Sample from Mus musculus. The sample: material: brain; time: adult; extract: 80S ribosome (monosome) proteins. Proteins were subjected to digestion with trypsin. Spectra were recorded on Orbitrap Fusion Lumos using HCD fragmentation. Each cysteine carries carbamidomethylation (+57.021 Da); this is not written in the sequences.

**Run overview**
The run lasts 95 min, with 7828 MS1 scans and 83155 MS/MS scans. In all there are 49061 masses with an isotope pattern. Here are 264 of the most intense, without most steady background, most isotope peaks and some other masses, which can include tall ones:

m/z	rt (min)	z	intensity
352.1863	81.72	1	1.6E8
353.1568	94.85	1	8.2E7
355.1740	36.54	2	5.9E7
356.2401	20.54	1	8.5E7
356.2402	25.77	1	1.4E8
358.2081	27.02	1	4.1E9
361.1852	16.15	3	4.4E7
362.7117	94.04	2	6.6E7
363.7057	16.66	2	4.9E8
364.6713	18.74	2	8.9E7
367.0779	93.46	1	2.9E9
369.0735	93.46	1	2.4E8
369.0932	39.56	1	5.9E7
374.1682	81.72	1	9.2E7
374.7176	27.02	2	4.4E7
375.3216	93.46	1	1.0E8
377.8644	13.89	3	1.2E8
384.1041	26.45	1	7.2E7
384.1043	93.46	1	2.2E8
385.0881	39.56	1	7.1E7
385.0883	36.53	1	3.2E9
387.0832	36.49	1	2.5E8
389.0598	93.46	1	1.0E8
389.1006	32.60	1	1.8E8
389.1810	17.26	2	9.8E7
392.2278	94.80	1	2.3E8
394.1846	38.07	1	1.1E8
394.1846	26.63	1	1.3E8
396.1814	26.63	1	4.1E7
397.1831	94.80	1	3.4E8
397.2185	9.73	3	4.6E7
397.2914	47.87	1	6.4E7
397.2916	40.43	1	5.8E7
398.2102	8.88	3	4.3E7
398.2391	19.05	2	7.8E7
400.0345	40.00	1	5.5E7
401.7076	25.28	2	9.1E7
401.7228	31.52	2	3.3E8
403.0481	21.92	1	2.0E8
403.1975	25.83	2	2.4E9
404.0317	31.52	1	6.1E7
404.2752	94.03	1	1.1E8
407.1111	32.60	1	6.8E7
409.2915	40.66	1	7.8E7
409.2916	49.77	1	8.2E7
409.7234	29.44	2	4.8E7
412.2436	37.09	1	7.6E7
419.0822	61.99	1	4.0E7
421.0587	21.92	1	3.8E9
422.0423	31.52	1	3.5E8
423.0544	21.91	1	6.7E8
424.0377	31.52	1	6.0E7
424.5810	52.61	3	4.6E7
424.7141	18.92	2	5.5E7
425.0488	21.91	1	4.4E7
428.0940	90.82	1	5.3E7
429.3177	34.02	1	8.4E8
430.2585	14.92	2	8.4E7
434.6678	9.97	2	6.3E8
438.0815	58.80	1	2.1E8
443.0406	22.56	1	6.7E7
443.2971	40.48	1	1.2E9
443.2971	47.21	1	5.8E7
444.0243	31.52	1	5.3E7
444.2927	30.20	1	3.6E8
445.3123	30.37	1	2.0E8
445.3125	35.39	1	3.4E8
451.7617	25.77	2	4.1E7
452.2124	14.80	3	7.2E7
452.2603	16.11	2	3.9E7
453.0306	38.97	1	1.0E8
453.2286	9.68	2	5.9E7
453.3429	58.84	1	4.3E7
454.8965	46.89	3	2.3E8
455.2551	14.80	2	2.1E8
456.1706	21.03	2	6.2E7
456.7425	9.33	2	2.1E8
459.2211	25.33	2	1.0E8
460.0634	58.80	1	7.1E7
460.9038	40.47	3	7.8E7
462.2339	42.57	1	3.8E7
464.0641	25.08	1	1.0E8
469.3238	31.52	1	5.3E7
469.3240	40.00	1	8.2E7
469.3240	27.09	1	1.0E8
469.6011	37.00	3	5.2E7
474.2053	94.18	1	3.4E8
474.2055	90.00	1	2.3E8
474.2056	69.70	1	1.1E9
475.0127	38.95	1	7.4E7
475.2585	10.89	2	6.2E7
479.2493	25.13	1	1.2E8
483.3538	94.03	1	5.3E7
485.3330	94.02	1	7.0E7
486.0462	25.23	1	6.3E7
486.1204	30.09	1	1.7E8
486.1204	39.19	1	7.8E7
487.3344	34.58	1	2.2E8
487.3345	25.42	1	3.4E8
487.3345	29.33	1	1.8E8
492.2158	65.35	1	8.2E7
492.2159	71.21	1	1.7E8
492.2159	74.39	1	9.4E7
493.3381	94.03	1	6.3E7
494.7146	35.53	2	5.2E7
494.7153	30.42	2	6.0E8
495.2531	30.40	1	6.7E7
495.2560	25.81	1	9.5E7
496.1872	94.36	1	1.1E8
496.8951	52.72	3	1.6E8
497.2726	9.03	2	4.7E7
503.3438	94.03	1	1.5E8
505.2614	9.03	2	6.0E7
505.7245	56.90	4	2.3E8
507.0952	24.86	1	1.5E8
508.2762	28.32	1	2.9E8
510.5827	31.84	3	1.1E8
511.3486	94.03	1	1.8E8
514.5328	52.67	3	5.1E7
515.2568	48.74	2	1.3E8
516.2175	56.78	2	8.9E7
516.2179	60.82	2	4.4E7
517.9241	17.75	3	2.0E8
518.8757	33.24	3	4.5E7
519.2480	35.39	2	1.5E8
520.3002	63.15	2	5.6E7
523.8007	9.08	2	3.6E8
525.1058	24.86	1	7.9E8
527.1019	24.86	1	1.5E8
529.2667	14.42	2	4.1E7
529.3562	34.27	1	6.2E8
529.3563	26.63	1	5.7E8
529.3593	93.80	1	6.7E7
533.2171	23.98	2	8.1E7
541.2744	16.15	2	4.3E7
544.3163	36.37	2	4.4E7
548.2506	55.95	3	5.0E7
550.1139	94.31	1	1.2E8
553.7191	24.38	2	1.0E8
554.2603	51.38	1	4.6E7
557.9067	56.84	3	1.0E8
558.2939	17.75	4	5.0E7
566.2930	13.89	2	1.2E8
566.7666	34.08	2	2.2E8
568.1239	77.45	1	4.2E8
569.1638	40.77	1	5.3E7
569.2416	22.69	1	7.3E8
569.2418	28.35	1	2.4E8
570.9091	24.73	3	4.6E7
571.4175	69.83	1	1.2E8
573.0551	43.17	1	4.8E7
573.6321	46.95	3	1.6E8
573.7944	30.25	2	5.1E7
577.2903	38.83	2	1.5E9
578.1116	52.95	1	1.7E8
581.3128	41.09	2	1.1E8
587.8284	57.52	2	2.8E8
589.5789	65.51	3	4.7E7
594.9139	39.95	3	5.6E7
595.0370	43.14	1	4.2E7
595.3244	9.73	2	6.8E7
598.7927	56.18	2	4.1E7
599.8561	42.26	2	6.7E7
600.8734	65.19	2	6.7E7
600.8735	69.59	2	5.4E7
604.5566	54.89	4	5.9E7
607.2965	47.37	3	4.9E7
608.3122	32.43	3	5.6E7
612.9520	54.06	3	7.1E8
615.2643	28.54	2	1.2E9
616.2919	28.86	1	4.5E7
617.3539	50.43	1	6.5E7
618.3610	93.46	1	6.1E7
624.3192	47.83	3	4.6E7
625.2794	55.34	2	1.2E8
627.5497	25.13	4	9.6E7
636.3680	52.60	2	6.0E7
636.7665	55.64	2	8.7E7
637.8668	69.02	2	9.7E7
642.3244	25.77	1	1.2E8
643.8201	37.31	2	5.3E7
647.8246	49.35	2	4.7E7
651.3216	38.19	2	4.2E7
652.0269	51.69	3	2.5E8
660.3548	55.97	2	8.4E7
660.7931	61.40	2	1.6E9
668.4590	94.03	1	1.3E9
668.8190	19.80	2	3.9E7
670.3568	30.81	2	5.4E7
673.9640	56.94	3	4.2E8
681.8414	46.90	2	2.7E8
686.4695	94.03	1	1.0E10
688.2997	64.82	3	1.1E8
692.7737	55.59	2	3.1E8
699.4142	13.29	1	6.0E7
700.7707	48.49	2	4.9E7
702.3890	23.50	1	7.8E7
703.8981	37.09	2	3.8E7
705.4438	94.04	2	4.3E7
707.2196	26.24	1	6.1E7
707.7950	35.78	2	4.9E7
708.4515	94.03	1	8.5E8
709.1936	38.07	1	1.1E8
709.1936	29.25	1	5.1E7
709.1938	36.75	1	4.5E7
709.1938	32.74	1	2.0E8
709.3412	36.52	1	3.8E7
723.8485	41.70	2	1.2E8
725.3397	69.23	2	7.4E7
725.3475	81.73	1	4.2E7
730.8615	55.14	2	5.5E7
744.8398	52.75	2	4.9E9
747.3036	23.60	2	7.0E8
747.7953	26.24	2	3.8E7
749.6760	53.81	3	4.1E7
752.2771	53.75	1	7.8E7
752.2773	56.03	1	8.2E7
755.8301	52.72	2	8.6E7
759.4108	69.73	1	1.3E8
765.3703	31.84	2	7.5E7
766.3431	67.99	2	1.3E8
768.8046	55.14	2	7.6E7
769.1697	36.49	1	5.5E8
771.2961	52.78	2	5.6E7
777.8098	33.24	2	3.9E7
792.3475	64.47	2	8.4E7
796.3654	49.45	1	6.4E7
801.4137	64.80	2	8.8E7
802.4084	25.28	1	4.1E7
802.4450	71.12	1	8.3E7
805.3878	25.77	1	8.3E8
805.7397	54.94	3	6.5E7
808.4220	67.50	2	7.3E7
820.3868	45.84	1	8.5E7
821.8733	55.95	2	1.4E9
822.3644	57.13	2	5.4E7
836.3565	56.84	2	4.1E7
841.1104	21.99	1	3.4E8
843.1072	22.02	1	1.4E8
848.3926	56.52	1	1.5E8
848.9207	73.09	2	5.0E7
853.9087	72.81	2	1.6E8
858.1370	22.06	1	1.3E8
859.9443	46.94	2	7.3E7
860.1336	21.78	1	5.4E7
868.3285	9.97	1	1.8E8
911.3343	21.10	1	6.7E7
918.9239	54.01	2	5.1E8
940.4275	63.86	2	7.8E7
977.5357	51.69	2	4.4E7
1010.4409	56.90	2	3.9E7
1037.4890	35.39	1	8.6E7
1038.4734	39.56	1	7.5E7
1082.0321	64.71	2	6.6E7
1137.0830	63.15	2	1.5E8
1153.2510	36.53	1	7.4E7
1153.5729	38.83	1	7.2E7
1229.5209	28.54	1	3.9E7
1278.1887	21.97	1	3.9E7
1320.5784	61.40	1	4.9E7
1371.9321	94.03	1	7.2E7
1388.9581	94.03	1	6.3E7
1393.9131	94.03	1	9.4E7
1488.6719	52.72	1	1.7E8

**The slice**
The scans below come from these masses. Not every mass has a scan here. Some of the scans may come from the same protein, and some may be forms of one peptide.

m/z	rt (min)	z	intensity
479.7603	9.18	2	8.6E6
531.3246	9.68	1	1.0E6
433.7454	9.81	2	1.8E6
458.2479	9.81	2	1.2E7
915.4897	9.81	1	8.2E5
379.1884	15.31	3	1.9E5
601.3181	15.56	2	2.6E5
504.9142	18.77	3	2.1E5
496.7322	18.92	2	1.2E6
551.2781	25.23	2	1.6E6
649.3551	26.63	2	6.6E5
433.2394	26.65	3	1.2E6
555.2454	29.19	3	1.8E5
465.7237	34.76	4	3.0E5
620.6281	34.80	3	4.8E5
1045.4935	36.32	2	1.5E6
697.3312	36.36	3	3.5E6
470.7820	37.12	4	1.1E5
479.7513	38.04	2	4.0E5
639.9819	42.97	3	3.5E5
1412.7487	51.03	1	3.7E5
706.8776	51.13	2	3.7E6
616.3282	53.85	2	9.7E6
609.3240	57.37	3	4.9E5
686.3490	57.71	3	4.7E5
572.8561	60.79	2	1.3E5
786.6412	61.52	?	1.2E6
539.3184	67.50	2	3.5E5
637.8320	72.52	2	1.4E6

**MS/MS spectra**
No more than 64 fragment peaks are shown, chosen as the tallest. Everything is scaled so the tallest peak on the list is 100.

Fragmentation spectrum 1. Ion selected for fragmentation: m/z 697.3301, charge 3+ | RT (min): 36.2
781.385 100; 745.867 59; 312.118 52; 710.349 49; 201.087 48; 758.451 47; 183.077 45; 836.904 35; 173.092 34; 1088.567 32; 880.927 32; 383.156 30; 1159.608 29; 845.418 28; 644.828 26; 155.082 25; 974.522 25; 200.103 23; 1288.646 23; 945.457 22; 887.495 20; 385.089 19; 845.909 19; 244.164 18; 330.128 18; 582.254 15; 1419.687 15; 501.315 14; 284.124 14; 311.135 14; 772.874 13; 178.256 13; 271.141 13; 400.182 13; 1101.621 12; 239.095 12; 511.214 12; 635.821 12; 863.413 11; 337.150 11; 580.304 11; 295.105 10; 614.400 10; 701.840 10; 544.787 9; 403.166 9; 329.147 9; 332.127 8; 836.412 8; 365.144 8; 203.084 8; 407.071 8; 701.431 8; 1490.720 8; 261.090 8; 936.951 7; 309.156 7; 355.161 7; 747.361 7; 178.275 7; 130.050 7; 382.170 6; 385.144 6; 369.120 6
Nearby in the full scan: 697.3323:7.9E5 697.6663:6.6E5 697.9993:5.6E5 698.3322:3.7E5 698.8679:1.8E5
What each peak is:
244.164  y2 +PK
501.315  y4 +TR
614.400  y5 +L
701.431  y6 +S
758.451  y7 +G
887.495  y8 +E
974.522  y9 +S
1088.567  y10 +N
544.787  y10 2+
1159.608  y11 +A
580.304  y11 2+
1288.646  y12 +E
644.828  y12 2+
1419.687  y13 +M
710.349  y13 2+
1490.720  y14 +A
745.867  y14 2+
781.385  y15 2+ +A
845.418  y16 2+ +Q
880.927  y17 2+ +A
945.457  y18 2+ +E
201.087  b2 +EA
330.128  b3 +E
635.821  y12-H2O 2+
701.840  y13-NH3 2+
772.874  y15-NH3 2+
836.412  y16-H2O 2+
836.904  y16-NH3 2+
936.951  y18-NH3 2+
183.077  b2-H2O
312.118  b3-H2O
383.156  b4-H2O
511.214  b5-H2O
582.254  b6-H2O
173.092  a2
200.103  internal AQ
203.084  internal AM
261.090  internal ME
271.141  internal AQA
311.135  internal EAQ-H2O
329.147  internal EAQ
332.127  internal AME
400.182  internal AEAQ
403.166  internal AAME
Leading candidate: EAEAQAAMEANSEGSLTRPK (99%)
From: Complexin-1 (Cplx1, P63040)

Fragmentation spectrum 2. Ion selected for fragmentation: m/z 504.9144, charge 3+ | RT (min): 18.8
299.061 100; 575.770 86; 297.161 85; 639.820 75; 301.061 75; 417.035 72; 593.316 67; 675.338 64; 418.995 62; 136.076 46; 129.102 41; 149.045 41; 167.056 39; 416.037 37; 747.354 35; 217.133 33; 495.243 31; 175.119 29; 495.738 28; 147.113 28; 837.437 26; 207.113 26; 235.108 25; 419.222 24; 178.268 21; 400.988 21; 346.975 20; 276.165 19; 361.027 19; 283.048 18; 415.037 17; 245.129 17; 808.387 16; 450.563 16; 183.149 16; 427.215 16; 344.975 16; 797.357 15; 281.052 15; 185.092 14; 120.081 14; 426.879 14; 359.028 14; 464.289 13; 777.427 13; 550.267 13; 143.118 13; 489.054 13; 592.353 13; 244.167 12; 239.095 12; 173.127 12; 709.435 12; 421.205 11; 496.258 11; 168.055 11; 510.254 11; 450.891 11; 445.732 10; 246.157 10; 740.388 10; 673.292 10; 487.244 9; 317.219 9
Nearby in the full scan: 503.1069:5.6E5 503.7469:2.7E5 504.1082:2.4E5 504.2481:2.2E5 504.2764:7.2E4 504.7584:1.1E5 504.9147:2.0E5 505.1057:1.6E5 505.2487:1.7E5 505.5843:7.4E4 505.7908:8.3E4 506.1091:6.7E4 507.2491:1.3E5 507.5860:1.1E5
What each peak is:
175.119  y1 +R
445.732  y7 2+
510.254  y8 2+ +E
575.770  y9 2+ +M
639.820  y10 2+ +K
426.879  y10 3+
675.338  y11 2+ +A
450.563  y11 3+
235.108  b2 +YA
207.113  a2
136.076  Y immonium
427.215  y10 3+ isotope
Leading candidate: YAKMEAEREVMR (99%)
From: Complexin-1 (Cplx1, P63040)

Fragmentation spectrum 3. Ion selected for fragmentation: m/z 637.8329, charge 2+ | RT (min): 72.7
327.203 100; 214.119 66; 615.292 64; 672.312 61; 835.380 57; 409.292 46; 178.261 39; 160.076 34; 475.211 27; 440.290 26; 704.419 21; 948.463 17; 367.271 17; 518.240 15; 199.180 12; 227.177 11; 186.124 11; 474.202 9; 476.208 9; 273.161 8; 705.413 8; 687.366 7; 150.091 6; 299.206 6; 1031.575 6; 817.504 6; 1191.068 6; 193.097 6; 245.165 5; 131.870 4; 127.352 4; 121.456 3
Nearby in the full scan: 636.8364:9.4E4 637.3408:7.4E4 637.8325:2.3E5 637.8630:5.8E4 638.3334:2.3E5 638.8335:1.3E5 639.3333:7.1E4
What each peak is:
518.240  y5
615.292  y6 +P
672.312  y7 +G
835.380  y8 +Y
948.463  y9 +L
214.119  b2 +[+43.0058]-GI
327.203  b3 +L
440.290  b4 +L
186.124  a2
299.206  a3
199.180  internal IL-CO
227.177  internal IL
Leading candidate: [+43.0058]-GILLYGPPGCGK (85%)
From: Vesicle-fusing ATPase (Nsf, P46460)

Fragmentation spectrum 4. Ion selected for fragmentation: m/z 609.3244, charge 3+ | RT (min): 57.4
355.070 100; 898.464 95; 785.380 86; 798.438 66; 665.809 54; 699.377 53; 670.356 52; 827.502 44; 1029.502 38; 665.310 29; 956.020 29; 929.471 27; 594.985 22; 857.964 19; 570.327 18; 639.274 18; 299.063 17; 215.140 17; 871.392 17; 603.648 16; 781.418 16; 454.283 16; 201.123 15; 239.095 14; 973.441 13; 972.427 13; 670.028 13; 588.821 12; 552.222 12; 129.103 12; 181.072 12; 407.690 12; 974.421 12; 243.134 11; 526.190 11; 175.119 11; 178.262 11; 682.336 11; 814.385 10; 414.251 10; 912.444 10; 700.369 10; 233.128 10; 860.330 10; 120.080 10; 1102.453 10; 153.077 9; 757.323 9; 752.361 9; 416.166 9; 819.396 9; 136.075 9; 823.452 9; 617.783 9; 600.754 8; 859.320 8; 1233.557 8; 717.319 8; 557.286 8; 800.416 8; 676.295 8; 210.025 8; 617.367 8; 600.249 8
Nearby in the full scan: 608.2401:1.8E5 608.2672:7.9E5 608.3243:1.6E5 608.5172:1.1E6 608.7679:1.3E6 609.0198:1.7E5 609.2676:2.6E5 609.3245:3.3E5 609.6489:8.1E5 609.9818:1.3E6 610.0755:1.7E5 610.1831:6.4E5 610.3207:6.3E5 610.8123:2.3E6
What each peak is:
454.283  y4
670.356  y6 +SE
785.380  y7 +N[+0.9840]
898.464  y8 +L
1029.502  y9 +M
129.103  y1-H2O
201.123  a2
603.648  precursor-NH3 3+
Leading candidate: DLKLNNVMLN[+0.9840]SEGHIK (60%) / DLKLNN[+0.9840]VMLNSEGHIK (10%) / DLKLN[+0.9840]NVMLNSEGHIK (5%)
The doubt is over which residue is modified.
From: Protein kinase C alpha type (Prkca, P20444), if the peptide is right

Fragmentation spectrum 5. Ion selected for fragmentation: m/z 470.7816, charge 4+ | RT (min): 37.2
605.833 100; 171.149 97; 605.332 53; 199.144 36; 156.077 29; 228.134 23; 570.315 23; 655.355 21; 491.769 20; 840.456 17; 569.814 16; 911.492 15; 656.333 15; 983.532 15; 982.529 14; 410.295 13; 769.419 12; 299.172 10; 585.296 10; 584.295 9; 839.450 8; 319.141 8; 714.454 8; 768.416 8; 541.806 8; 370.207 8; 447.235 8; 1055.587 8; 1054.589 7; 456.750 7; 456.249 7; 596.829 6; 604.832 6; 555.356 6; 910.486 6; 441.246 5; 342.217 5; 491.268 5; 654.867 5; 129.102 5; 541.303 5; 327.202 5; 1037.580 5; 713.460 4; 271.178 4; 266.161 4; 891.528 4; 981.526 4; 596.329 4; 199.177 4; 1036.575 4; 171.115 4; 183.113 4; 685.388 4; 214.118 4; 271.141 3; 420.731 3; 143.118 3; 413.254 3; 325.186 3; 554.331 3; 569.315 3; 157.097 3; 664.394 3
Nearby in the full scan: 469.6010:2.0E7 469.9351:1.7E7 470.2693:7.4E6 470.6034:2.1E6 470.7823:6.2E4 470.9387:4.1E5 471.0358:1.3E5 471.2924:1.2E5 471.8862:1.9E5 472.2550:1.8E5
What each peak is:
171.115  b2 +LG
554.331  b6
839.450  b9 +VGE
910.486  b10 +A
129.102  y1-H2O
555.356  y5-NH3
605.833  y11-NH3 2+
143.118  a2
Leading candidate: LGAALQVGEALVWTKPVK (60%)
From: BBSome complex member BBS4 (Bbs4, Q8C1Z7), if the peptide is right
Probable co-eluting peptide: VVAGVAAALAHKYH (3+, m/z 469.60): y1 156.077, b2 199.144, y2 319.141, b4 327.202, y3 447.235, y4 584.295, y6 768.416, y9 981.526

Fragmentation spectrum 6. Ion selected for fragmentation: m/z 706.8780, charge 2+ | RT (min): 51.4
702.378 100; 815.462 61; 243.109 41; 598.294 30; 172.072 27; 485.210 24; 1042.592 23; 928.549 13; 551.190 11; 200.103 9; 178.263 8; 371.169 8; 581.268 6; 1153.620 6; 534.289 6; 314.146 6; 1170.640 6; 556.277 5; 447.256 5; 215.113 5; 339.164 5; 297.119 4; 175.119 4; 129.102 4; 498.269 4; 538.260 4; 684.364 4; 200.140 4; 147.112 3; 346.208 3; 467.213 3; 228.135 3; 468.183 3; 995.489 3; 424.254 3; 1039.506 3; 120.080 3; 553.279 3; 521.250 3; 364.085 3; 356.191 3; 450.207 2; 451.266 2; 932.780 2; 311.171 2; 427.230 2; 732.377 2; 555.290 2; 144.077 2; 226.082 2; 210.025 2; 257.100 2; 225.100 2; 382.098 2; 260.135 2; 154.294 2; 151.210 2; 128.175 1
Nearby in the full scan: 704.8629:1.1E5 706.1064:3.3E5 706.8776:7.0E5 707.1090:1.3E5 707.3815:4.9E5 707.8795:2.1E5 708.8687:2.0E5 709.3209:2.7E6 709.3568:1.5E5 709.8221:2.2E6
What each peak is:
147.112  y1 +K
346.208  y4 +GAA
447.256  y5 +T
534.289  y6 +S
702.378  y8 +PA
815.462  y9 +I
928.549  y10 +I
1042.592  y11 +N
1170.640  y12 +Q
172.072  b2 +[+43.0058]-GA
243.109  b3 +A
371.169  b4 +Q
485.210  b5 +N
598.294  b6 +I
129.102  y1-H2O
200.140  y2-H2O
684.364  y8-H2O
1153.620  y12-NH3
225.100  b3-H2O
468.183  b5-NH3
581.268  b6-NH3
144.077  a2
215.113  a3
200.103  internal AQ
228.135  internal NI
314.146  internal AQN
356.191  internal QNI
427.230  internal AQNI
Leading candidate: [+43.0058]-GAAQNIIPASTGAAK (85%)
From: Glyceraldehyde-3-phosphate dehydrogenase (Gapdh, P16858)

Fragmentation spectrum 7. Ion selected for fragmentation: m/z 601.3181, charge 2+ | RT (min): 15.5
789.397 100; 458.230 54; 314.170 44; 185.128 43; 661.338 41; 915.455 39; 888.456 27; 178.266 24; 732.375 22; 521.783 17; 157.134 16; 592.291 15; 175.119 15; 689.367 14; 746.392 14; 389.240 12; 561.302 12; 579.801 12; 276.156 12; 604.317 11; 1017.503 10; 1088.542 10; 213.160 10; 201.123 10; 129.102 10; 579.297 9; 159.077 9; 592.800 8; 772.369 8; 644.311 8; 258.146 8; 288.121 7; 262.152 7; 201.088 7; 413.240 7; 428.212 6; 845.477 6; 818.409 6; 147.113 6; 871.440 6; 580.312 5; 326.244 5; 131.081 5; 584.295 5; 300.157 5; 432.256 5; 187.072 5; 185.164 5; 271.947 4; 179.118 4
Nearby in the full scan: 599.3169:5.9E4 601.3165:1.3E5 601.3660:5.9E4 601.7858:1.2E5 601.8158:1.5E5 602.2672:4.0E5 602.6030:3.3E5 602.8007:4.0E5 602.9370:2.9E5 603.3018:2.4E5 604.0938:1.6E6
What each peak is:
175.119  y1 +R
262.152  y2 +S
604.317  y5 +GNK[+43.0058]
661.338  y6 +G
732.375  y7 +A
789.397  y8 +G
1017.503  y10 +EV
1088.542  y11 +A
185.128  b2 +IA
314.170  b3 +E
413.240  b4 +V
644.311  y6-NH3
772.369  y8-NH3
871.440  y9-NH3
580.312  b7-H2O
157.134  a2
592.800  precursor-NH3 2+
201.088  internal AE
300.157  internal AEV
Leading candidate: IAEVGAGGNK[+43.0058]SR (85%)
From: Transcriptional activator protein Pur-alpha (Pura, P42669)

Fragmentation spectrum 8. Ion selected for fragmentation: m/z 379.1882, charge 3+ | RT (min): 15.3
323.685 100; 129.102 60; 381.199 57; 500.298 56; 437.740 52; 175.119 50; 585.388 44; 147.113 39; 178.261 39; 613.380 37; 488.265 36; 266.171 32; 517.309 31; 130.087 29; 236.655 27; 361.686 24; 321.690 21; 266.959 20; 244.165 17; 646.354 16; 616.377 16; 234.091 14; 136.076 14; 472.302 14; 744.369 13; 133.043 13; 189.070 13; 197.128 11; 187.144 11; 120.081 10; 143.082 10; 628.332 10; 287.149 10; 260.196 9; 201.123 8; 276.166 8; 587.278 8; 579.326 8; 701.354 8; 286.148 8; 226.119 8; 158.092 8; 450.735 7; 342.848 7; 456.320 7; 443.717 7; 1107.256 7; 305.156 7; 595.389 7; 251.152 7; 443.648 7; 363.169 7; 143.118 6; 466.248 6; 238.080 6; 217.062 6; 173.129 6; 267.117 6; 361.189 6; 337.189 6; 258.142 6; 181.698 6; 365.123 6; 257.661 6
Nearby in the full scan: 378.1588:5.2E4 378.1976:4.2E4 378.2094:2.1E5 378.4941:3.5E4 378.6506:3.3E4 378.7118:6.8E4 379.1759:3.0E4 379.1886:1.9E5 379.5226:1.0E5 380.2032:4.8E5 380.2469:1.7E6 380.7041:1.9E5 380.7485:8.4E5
What each peak is:
175.119  y1 +R
276.166  y2 +T
266.171  y4 2+ +RV
323.685  y5 2+ +D
381.199  y6 2+ +D
437.740  y7 2+ +I
488.265  y8 2+ +T
158.092  y1-NH3
257.661  y4-NH3 2+
744.369  y6-NH3
133.043  a1
234.091  a2
Leading candidate: CTIDDRVTR (99%)
From: Opioid binding protein/cell adhesion molecule-like (Opcml, G5E8G3)

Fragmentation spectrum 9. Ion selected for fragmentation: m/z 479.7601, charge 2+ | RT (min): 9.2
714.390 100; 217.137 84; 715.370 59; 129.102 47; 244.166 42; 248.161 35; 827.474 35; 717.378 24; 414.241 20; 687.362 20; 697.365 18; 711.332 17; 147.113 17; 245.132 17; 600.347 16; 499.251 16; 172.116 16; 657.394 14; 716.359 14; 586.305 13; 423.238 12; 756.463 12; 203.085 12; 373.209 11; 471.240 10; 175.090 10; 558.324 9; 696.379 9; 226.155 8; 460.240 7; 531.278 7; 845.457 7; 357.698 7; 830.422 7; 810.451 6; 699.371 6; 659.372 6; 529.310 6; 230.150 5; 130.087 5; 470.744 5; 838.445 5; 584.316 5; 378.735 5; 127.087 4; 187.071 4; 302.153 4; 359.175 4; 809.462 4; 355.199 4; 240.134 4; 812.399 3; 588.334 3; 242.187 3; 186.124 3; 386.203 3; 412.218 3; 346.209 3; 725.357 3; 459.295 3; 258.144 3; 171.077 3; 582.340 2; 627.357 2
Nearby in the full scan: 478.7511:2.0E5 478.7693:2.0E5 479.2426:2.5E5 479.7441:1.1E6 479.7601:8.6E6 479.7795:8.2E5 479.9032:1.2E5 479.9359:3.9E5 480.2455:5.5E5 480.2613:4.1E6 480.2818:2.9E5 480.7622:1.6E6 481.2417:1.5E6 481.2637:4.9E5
What each peak is:
147.113  y1 +K
244.166  y2 +P
373.209  y3 +E
529.310  y4 +R
600.347  y5 +A
714.390  y6 +N
357.698  y6 2+
827.474  y7 +L
414.241  y7 2+
245.132  b2 +ML
359.175  b3 +N
129.102  y1-H2O
130.087  y1-NH3
226.155  y2-H2O
355.199  y3-H2O
582.340  y5-H2O
696.379  y6-H2O
697.365  y6-NH3
809.462  y7-H2O
810.451  y7-NH3
217.137  a2
Leading candidate: MLNAREPK (99%)
From: Vesicle-fusing ATPase (Nsf, P46460)

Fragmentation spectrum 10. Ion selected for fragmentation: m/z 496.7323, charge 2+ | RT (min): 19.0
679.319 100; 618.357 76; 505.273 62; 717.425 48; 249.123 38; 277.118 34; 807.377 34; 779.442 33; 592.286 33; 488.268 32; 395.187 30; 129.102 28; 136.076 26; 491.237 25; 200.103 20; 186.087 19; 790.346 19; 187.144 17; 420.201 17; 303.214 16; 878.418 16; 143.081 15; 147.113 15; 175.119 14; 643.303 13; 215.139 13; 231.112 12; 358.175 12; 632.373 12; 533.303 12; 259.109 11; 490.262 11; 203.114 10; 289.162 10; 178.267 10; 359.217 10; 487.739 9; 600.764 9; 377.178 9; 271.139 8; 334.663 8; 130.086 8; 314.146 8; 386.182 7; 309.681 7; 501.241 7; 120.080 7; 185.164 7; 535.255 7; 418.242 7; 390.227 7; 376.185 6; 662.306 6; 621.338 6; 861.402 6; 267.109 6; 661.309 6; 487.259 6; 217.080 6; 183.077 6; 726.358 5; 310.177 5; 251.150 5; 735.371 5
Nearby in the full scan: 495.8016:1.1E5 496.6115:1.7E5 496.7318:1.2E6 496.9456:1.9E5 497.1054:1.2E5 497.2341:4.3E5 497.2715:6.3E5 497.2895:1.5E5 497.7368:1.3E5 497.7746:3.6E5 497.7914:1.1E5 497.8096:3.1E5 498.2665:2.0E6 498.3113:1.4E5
What each peak is:
175.119  y1 +R
289.162  y2 +N
420.201  y3 +M
491.237  y4 +A
592.286  y5 +T
679.319  y6 +S
807.377  y7 +Q
878.418  y8 +A
186.087  b2 +[+43.0058]-AA
314.146  b3 +Q
661.309  y6-H2O
790.346  y7-NH3
395.187  y7-H2O 2+
Leading candidate: [+43.0058]-AAQSTAMNR (85%)
From: Vesicle-fusing ATPase (Nsf, P46460)

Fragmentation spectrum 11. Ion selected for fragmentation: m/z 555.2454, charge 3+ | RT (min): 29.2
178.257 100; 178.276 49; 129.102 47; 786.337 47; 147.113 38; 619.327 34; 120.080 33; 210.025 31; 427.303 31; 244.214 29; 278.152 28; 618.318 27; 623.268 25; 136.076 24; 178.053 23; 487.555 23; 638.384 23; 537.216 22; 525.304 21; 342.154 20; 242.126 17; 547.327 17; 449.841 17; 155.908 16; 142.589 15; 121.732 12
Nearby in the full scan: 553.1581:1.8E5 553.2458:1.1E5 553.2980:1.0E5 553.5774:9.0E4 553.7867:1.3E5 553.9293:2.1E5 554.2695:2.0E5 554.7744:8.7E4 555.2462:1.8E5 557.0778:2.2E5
What each peak is:
147.113  y1 +K
278.152  y2 +M
623.268  y5 +SEE
786.337  y6 +Y
342.154  b3 +FGH
129.102  y1-H2O
120.080  F immonium
136.076  Y immonium
Leading candidate: FGHTFCKYSEEMK (90%)
From: Transcriptional activator protein Pur-alpha (Pura, P42669)

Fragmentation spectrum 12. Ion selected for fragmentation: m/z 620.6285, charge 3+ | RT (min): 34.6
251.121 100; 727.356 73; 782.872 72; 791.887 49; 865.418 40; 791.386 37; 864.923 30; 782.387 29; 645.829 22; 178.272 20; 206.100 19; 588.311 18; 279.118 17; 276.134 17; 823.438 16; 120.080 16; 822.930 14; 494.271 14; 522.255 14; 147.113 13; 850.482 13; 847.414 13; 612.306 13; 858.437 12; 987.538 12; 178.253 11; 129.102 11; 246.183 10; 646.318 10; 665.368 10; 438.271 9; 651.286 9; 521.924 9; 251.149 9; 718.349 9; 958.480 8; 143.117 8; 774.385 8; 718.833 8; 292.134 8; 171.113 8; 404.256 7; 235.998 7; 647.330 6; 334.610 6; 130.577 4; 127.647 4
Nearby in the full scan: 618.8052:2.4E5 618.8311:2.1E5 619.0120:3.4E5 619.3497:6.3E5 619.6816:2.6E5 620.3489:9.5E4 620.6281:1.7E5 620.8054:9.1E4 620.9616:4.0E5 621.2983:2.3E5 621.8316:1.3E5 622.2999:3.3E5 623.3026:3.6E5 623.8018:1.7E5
What each peak is:
147.113  y1 +K
246.183  y2 +V
404.256  y4 +GT
665.368  y6 +FN
850.482  y8 +GK
987.538  y9 +H
494.271  y9 2+
588.311  y11 2+ +ST
645.829  y12 2+ +D
727.356  y13 2+ +Y
791.386  y14 2+ +Q
864.923  y15 2+ +F
279.118  b2 +MF
129.102  y1-H2O
718.349  y13-H2O 2+
782.387  y14-H2O 2+
782.872  y14-NH3 2+
251.121  a2
276.134  internal FQ
120.080  F immonium
791.887  y14 2+ isotope
865.418  y15 2+ isotope
Leading candidate: MFQYDSTHGKFNGTVK (99%)
From: Glyceraldehyde-3-phosphate dehydrogenase (Gapdh, P16858)

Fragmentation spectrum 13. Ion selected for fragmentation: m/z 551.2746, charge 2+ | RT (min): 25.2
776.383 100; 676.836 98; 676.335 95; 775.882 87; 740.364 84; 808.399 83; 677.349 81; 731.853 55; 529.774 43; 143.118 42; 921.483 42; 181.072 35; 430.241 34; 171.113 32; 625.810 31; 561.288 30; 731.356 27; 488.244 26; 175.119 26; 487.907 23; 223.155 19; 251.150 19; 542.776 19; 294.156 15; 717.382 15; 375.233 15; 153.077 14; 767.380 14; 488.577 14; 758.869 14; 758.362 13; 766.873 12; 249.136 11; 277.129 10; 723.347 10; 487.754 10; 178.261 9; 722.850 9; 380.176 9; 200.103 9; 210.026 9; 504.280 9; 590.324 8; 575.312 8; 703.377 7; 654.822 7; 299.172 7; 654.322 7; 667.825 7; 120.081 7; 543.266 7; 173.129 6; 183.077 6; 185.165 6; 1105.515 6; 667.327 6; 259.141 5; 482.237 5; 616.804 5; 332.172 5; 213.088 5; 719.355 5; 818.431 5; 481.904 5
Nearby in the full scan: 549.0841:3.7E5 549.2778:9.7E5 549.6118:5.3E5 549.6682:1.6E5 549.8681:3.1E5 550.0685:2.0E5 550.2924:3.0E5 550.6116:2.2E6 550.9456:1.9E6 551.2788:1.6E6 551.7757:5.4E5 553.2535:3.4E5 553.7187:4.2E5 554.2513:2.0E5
What each peak is:
175.119  y1 +R
590.324  y5
808.399  y7 +MS
921.483  y8 +I
181.072  b1 +[+43.0058]-H
294.156  b2 +I
153.077  a1
Leading candidate: [+43.0058]-HIMSTTNVR (85%)
From: Vesicular glutamate transporter 1 (Slc17a7, Q3TXX4)

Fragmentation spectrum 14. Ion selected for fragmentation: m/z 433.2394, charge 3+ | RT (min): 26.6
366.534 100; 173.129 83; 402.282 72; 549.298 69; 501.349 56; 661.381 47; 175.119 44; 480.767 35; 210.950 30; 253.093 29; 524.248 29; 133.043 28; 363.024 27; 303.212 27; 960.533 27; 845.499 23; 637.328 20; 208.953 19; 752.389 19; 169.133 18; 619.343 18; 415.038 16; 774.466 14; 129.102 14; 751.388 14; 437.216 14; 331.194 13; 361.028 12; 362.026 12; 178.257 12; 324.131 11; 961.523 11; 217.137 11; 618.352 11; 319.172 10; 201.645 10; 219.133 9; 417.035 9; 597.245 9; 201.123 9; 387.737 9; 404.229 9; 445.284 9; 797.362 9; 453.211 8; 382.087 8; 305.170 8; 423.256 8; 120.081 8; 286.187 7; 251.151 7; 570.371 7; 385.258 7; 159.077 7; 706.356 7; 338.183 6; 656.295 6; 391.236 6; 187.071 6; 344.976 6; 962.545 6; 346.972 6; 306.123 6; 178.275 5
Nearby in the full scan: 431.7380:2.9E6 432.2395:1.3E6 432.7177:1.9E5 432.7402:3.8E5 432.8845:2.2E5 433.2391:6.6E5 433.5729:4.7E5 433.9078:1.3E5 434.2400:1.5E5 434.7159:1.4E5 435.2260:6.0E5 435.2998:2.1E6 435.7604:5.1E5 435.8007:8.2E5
What each peak is:
175.119  y1 +R
303.212  y2 +K
402.282  y3 +V
201.645  y3 2+
501.349  y4 +V
661.381  y5 +C
331.194  y5 2+
774.466  y6 +L
387.737  y6 2+
845.499  y7 +A
423.256  y7 2+
960.533  y8 +D
480.767  y8 2+
549.298  y9 2+ +H
366.534  y9 3+
404.229  y10 3+ +L
201.123  b2 +SL
338.183  b3 +H
453.211  b4 +D
524.248  b5 +A
637.328  b6 +L
319.172  b6 2+
797.362  b7 +C
286.187  y2-NH3
385.258  y3-NH3
173.129  a2
159.077  internal DA-CO
187.071  internal DA
251.151  internal LH
253.093  internal HD
324.131  internal HDA
437.216  internal LHDA
133.043  C(cam) immonium
Leading candidate: SLHDALCVVKR (99%)
From: T-complex protein 1 subunit alpha (Tcp1, P11983)

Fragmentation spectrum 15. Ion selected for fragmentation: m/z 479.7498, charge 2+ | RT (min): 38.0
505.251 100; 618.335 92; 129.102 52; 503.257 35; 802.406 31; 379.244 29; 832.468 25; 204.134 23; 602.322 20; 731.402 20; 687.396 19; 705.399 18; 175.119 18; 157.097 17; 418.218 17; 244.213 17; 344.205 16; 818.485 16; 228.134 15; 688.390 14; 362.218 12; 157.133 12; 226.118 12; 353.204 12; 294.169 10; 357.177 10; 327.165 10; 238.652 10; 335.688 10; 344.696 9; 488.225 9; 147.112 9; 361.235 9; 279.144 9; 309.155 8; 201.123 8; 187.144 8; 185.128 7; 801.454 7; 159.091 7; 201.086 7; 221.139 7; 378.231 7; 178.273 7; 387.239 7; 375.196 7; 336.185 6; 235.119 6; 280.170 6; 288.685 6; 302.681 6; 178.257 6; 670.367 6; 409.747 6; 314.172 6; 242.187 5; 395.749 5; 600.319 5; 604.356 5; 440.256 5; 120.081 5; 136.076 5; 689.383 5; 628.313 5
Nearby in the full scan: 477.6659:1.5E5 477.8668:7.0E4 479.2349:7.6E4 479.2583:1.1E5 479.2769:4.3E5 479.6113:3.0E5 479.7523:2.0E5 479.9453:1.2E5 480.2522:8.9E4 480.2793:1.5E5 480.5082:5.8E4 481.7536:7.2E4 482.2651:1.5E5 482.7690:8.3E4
What each peak is:
147.112  y1 +K
375.196  y4 +GGN
503.257  y6 +GA
602.322  y7 +V
802.406  y9 +AE
157.097  b1 +[+43.0058]-I
228.134  b2 +A
357.177  b3 +E
129.102  a1
Leading candidate: [+43.0058]-IAEVGAGGNK (85%)
From: Transcriptional activator protein Pur-alpha (Pura, P42669)

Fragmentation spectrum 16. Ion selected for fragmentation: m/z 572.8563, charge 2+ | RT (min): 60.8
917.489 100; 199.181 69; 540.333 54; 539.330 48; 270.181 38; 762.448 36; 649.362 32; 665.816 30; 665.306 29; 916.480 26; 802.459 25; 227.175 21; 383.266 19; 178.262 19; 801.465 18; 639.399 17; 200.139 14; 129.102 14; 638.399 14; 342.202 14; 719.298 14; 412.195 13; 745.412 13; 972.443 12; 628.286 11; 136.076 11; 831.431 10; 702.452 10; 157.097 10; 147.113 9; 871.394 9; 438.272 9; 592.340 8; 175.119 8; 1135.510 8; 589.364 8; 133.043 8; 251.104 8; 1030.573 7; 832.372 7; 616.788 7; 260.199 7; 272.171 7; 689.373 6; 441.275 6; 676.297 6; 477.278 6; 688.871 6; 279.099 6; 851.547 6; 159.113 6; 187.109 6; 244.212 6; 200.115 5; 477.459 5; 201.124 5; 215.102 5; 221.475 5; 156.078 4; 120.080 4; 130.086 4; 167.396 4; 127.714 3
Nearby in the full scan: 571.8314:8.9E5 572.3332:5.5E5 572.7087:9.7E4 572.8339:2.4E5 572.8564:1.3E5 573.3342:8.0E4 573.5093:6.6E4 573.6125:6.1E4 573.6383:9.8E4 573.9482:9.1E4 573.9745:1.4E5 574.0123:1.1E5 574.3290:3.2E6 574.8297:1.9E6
What each peak is:
147.113  y1 +K
592.340  y5
649.362  y6 +G
762.448  y7 +I
438.272  y8 2+ +I
157.097  b1 +[+43.0058]-L
270.181  b2 +L
383.266  b3 +I
130.086  y1-NH3
745.412  y7-NH3
129.102  a1
Leading candidate: [+43.0058]-LLIIGTTSRK (85%)
From: Vesicle-fusing ATPase (Nsf, P46460)

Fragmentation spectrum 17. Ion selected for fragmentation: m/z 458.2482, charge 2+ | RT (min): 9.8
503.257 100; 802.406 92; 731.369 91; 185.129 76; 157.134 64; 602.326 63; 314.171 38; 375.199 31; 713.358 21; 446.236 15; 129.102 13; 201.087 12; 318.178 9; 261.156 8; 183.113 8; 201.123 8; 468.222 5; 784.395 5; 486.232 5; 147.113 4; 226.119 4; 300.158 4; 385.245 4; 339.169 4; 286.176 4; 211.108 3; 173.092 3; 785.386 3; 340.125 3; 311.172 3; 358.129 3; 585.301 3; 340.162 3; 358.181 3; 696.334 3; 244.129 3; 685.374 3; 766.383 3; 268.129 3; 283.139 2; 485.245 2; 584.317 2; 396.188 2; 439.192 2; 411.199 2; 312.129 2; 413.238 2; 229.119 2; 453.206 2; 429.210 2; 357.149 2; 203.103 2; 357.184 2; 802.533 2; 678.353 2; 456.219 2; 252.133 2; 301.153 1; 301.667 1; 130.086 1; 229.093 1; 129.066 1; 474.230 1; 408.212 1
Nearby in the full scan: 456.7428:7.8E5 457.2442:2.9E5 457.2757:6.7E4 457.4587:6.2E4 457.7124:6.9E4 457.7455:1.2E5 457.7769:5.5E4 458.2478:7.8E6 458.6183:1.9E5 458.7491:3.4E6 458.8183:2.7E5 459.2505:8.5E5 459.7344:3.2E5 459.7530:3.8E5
Compared with scan 15, the neutral mass is about 43.00 Da lighter. Shared peaks include that scan's y1, y4, y6, y7 and y9. Moved by the same mass: scan 15's b2 to 185.129, b3 to 314.171.
What each peak is:
147.113  y1 +K
261.156  y2 +N
318.178  y3 +G
375.199  y4 +G
446.236  y5 +A
503.257  y6 +G
252.133  y6 2+
602.326  y7 +V
301.667  y7 2+
731.369  y8 +E
802.406  y9 +A
185.129  b2 +IA
314.171  b3 +E
413.238  b4 +V
129.102  y1-H2O
130.086  y1-NH3
244.129  y2-NH3
301.153  y3-NH3
429.210  y5-NH3
486.232  y6-NH3
585.301  y7-NH3
713.358  y8-H2O
357.184  y8-H2O 2+
784.395  y9-H2O
785.386  y9-NH3
157.134  a2
286.176  a3
385.245  a4
129.066  internal GA
173.092  internal AE-CO
201.087  internal AE
201.123  internal EV-CO
211.108  internal EV-H2O
229.093  internal GGN
229.119  internal EV
300.158  internal AEV
Leading candidate: IAEVGAGGNK (99%)
From: Transcriptional activator protein Pur-alpha (Pura, P42669)

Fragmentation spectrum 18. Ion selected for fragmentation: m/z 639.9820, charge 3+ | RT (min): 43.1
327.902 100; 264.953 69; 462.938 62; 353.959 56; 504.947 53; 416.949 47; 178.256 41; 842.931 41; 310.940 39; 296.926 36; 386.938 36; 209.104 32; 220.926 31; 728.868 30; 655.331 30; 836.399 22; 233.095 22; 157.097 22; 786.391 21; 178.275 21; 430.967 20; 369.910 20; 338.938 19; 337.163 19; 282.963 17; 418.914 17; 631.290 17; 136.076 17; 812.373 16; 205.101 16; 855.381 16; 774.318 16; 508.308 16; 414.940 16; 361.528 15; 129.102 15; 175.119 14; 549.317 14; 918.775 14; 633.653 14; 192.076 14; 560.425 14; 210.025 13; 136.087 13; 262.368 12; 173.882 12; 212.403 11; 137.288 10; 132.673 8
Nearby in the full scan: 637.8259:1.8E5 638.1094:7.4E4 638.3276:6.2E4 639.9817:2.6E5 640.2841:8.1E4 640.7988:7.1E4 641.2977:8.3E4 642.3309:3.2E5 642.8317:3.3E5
What each peak is:
175.119  y1 +R
655.331  y11 2+
728.868  y12 2+ +F
786.391  y13 2+ +D
842.931  y14 2+ +L
233.095  b2 +TM
205.101  a2
633.653  precursor-H2O 3+
Leading candidate: TMLDFPQHVSSDREVR with an M+1 precursor (90%)
From: Neurolysin, mitochondrial (Nln, Q91YP2)

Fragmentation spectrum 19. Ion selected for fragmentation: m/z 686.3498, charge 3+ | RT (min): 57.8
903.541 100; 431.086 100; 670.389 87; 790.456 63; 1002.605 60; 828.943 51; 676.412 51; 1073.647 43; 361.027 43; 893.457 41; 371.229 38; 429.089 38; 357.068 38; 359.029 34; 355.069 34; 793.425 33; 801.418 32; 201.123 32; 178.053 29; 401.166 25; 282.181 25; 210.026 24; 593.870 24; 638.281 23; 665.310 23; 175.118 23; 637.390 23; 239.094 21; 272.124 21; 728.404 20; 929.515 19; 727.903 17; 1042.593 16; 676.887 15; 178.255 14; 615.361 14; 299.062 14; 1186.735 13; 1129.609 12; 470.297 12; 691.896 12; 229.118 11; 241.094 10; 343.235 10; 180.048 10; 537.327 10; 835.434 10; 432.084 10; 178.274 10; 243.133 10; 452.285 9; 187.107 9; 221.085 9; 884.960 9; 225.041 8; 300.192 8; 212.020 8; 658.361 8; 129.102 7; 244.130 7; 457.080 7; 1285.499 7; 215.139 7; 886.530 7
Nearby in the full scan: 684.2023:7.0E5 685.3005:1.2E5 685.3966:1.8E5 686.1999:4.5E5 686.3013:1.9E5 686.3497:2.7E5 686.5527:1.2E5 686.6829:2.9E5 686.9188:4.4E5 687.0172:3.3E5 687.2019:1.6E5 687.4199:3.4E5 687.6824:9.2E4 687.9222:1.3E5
What each peak is:
175.118  y1 +R
615.361  y6
801.418  y8 +GE
929.515  y9 +K
1042.593  y10 +L
670.389  y13 2+ +PSI
727.903  y14 2+ +D
793.425  y15 2+ +M
828.943  y16 2+ +A
893.457  y17 2+ +E
272.124  b2 +[+43.0058]-DI
401.166  b3 +E
884.960  y17-NH3 2+
244.130  a2
728.404  y14 2+ isotope
Leading candidate: [+43.0058]-DIEAMDPSILKGEPASGKR (55%)
From: Vesicle-fusing ATPase (Nsf, P46460), if the peptide is right

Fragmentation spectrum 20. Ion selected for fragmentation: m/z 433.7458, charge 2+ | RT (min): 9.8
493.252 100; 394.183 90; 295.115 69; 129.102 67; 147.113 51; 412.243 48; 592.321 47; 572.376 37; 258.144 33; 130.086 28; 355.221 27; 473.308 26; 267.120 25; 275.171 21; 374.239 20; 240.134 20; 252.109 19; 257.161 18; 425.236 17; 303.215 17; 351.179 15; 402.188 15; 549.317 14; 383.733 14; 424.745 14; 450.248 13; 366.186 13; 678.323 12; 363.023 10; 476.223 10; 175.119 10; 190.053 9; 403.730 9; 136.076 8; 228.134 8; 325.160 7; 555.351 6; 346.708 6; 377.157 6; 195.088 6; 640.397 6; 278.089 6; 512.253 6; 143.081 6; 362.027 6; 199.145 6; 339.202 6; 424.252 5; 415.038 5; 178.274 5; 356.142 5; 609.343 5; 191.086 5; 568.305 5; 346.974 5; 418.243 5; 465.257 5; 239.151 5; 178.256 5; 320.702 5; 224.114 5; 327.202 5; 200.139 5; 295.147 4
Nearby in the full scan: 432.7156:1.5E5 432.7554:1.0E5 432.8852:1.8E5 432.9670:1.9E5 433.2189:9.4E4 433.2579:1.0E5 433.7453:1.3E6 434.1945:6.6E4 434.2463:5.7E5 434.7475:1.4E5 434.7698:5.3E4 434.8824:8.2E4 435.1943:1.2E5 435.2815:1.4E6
What each peak is:
147.113  y1 +K
275.171  y2 +Q
374.239  y3 +V
473.308  y4 +V
572.376  y5 +V
355.221  y6 2+ +H
383.733  y7 2+ +G
295.115  b3 +[+43.0058]-GGH
394.183  b4 +V
493.252  b5 +V
592.321  b6 +V
129.102  y1-H2O
130.086  y1-NH3
257.161  y2-H2O
258.144  y2-NH3
555.351  y5-NH3
346.708  y6-NH3 2+
267.120  a3
366.186  a4
465.257  a5
425.236  precursor-NH3 2+
195.088  internal GH
199.145  internal VV
200.139  internal VQ-CO
228.134  internal VQ
327.202  internal VVQ
Leading candidate: [+43.0058]-GGHVVVQK (90%)
From: Vesicular glutamate transporter 1 (Slc17a7, Q3TXX4)

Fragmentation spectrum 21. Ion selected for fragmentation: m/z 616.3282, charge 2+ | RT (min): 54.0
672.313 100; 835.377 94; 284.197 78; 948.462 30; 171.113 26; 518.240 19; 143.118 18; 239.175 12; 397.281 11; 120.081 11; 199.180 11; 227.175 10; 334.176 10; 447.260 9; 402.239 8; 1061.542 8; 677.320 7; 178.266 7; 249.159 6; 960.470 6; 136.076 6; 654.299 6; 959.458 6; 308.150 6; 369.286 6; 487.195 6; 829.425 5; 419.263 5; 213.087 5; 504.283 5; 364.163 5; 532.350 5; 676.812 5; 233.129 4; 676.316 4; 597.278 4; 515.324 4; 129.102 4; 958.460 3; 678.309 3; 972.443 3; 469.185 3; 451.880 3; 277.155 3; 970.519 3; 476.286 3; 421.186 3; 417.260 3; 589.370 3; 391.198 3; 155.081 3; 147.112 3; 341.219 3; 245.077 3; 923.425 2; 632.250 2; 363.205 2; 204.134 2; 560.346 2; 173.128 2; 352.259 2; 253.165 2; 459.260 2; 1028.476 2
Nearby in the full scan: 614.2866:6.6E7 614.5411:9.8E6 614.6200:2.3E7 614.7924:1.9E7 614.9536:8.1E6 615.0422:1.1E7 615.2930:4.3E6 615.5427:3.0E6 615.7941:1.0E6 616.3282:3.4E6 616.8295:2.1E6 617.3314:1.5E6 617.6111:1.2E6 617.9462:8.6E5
Against scan 3, this peptide measures about 43.01 Da lighter. The peaks in common include that scan's y5, y7, y8 and y9. Shifted by that mass: scan 3's b2 to 171.113, b3 to 284.197, b4 to 397.281.
What each peak is:
147.112  y1 +K
204.134  y2 +G
364.163  y3 +C
421.186  y4 +G
518.240  y5 +P
308.150  y6 2+ +P
672.313  y7 +G
835.377  y8 +Y
948.462  y9 +L
1061.542  y10 +L
171.113  b2 +GI
284.197  b3 +L
397.281  b4 +L
560.346  b5 +Y
129.102  y1-H2O
143.118  a2
369.286  a4
532.350  a5
155.081  internal GP
199.180  internal IL-CO
227.175  internal IL
249.159  internal LY-CO
277.155  internal LY
334.176  internal LYG
447.260  internal LLYG
469.185  internal PPGCG
136.076  Y immonium
Leading candidate: GILLYGPPGCGK (99%)
From: Vesicle-fusing ATPase (Nsf, P46460)

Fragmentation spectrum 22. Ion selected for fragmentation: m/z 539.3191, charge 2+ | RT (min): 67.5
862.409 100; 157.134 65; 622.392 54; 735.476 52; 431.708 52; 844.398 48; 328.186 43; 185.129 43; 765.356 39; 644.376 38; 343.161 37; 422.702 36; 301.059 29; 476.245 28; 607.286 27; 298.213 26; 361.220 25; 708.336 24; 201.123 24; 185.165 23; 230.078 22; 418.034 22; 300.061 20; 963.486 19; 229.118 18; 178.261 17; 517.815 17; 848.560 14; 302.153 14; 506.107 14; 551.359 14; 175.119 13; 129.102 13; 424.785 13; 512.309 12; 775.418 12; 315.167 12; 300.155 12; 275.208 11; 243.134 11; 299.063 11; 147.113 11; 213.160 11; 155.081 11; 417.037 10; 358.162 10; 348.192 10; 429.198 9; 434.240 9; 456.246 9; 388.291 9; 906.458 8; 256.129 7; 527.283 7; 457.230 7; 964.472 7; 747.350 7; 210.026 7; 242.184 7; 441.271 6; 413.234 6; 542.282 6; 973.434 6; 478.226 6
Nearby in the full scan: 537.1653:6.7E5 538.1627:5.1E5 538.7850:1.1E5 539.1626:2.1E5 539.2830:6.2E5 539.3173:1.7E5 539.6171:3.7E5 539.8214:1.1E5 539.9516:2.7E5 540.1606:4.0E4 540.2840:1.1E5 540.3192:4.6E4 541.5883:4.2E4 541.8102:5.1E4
What each peak is:
147.113  y1 +K
275.208  y2 +K
388.291  y3 +L
551.359  y4 +Y
622.392  y5 +A
735.476  y6 +I
848.560  y7 +L
424.785  y7 2+
230.078  b2 +[+43.0058]-AD
343.161  b3 +L
456.246  b4 +I
527.283  b5 +A
129.102  y1-H2O
315.167  a3
298.213  internal LIA
348.192  internal IAY
Leading candidate: [+43.0058]-ADLIAYLKK (85%)
From: Cytochrome c, somatic (Cycs, P62897)

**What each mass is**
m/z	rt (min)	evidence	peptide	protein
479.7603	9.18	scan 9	MLNAREPK	Nsf
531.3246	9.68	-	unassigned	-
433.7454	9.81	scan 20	[+43.0058]-GGHVVVQK	Slc17a7
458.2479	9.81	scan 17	IAEVGAGGNK	Pura
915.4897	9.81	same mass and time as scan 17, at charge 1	IAEVGAGGNK	Pura
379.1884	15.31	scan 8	CTIDDRVTR	Opcml
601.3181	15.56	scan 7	IAEVGAGGNK[+43.0058]SR	Pura
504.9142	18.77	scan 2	YAKMEAEREVMR	Cplx1
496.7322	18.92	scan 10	[+43.0058]-AAQSTAMNR	Nsf
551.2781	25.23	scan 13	[+43.0058]-HIMSTTNVR	Slc17a7
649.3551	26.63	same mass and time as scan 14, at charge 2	SLHDALCVVKR	Tcp1
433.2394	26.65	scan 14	SLHDALCVVKR	Tcp1
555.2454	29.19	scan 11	FGHTFCKYSEEMK	Pura
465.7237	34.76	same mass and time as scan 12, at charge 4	MFQYDSTHGKFNGTVK	Gapdh
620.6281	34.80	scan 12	MFQYDSTHGKFNGTVK	Gapdh
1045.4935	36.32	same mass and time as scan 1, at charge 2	EAEAQAAMEANSEGSLTRPK	Cplx1
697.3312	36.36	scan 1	EAEAQAAMEANSEGSLTRPK	Cplx1
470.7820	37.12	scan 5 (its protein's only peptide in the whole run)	LGAALQVGEALVWTKPVK (uncertain)	Bbs4, if the peptide is right (rests on one peptide)
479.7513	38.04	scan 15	[+43.0058]-IAEVGAGGNK	Pura
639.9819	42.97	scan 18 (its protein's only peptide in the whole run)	TMLDFPQHVSSDREVR with an M+1 precursor	Nln (rests on one peptide)
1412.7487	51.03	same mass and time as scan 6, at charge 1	[+43.0058]-GAAQNIIPASTGAAK	Gapdh
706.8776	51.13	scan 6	[+43.0058]-GAAQNIIPASTGAAK	Gapdh
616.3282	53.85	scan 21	GILLYGPPGCGK	Nsf
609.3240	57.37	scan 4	DLKLNNVMLN[+0.9840]SEGHIK (uncertain)	Prkca, if the peptide is right
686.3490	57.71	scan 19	[+43.0058]-DIEAMDPSILKGEPASGKR (uncertain)	Nsf, if the peptide is right
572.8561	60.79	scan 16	[+43.0058]-LLIIGTTSRK	Nsf
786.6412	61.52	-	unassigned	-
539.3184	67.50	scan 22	[+43.0058]-ADLIAYLKK	Cycs
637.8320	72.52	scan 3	[+43.0058]-GILLYGPPGCGK	Nsf

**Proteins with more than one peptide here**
- Scans 1 and 2: 2 peptides of Complexin-1 (Cplx1, P63040). These scans cover residues 52-63 and 79-98 of its 134 residues.
- Scans 3, 9, 10, 16 and 21: 4 peptides of Vesicle-fusing ATPase (Nsf, P46460). These scans cover residues 255-266, 276-283, 447-455 and 640-649 of its 744 residues. Scan 19 may belong here too.
- Scans 6 and 12: 2 peptides of Glyceraldehyde-3-phosphate dehydrogenase (Gapdh, P16858). These scans cover residues 44-59 and 199-213 of its 333 residues.
- Scans 7, 11, 15 and 17: 3 peptides of Transcriptional activator protein Pur-alpha (Pura, P42669). These scans cover residues 87-98 and 266-278 of its 321 residues.
- Scans 13 and 20: 2 peptides of Vesicular glutamate transporter 1 (Slc17a7, Q3TXX4). These scans cover residues 99-106 and 369-377 of its 560 residues.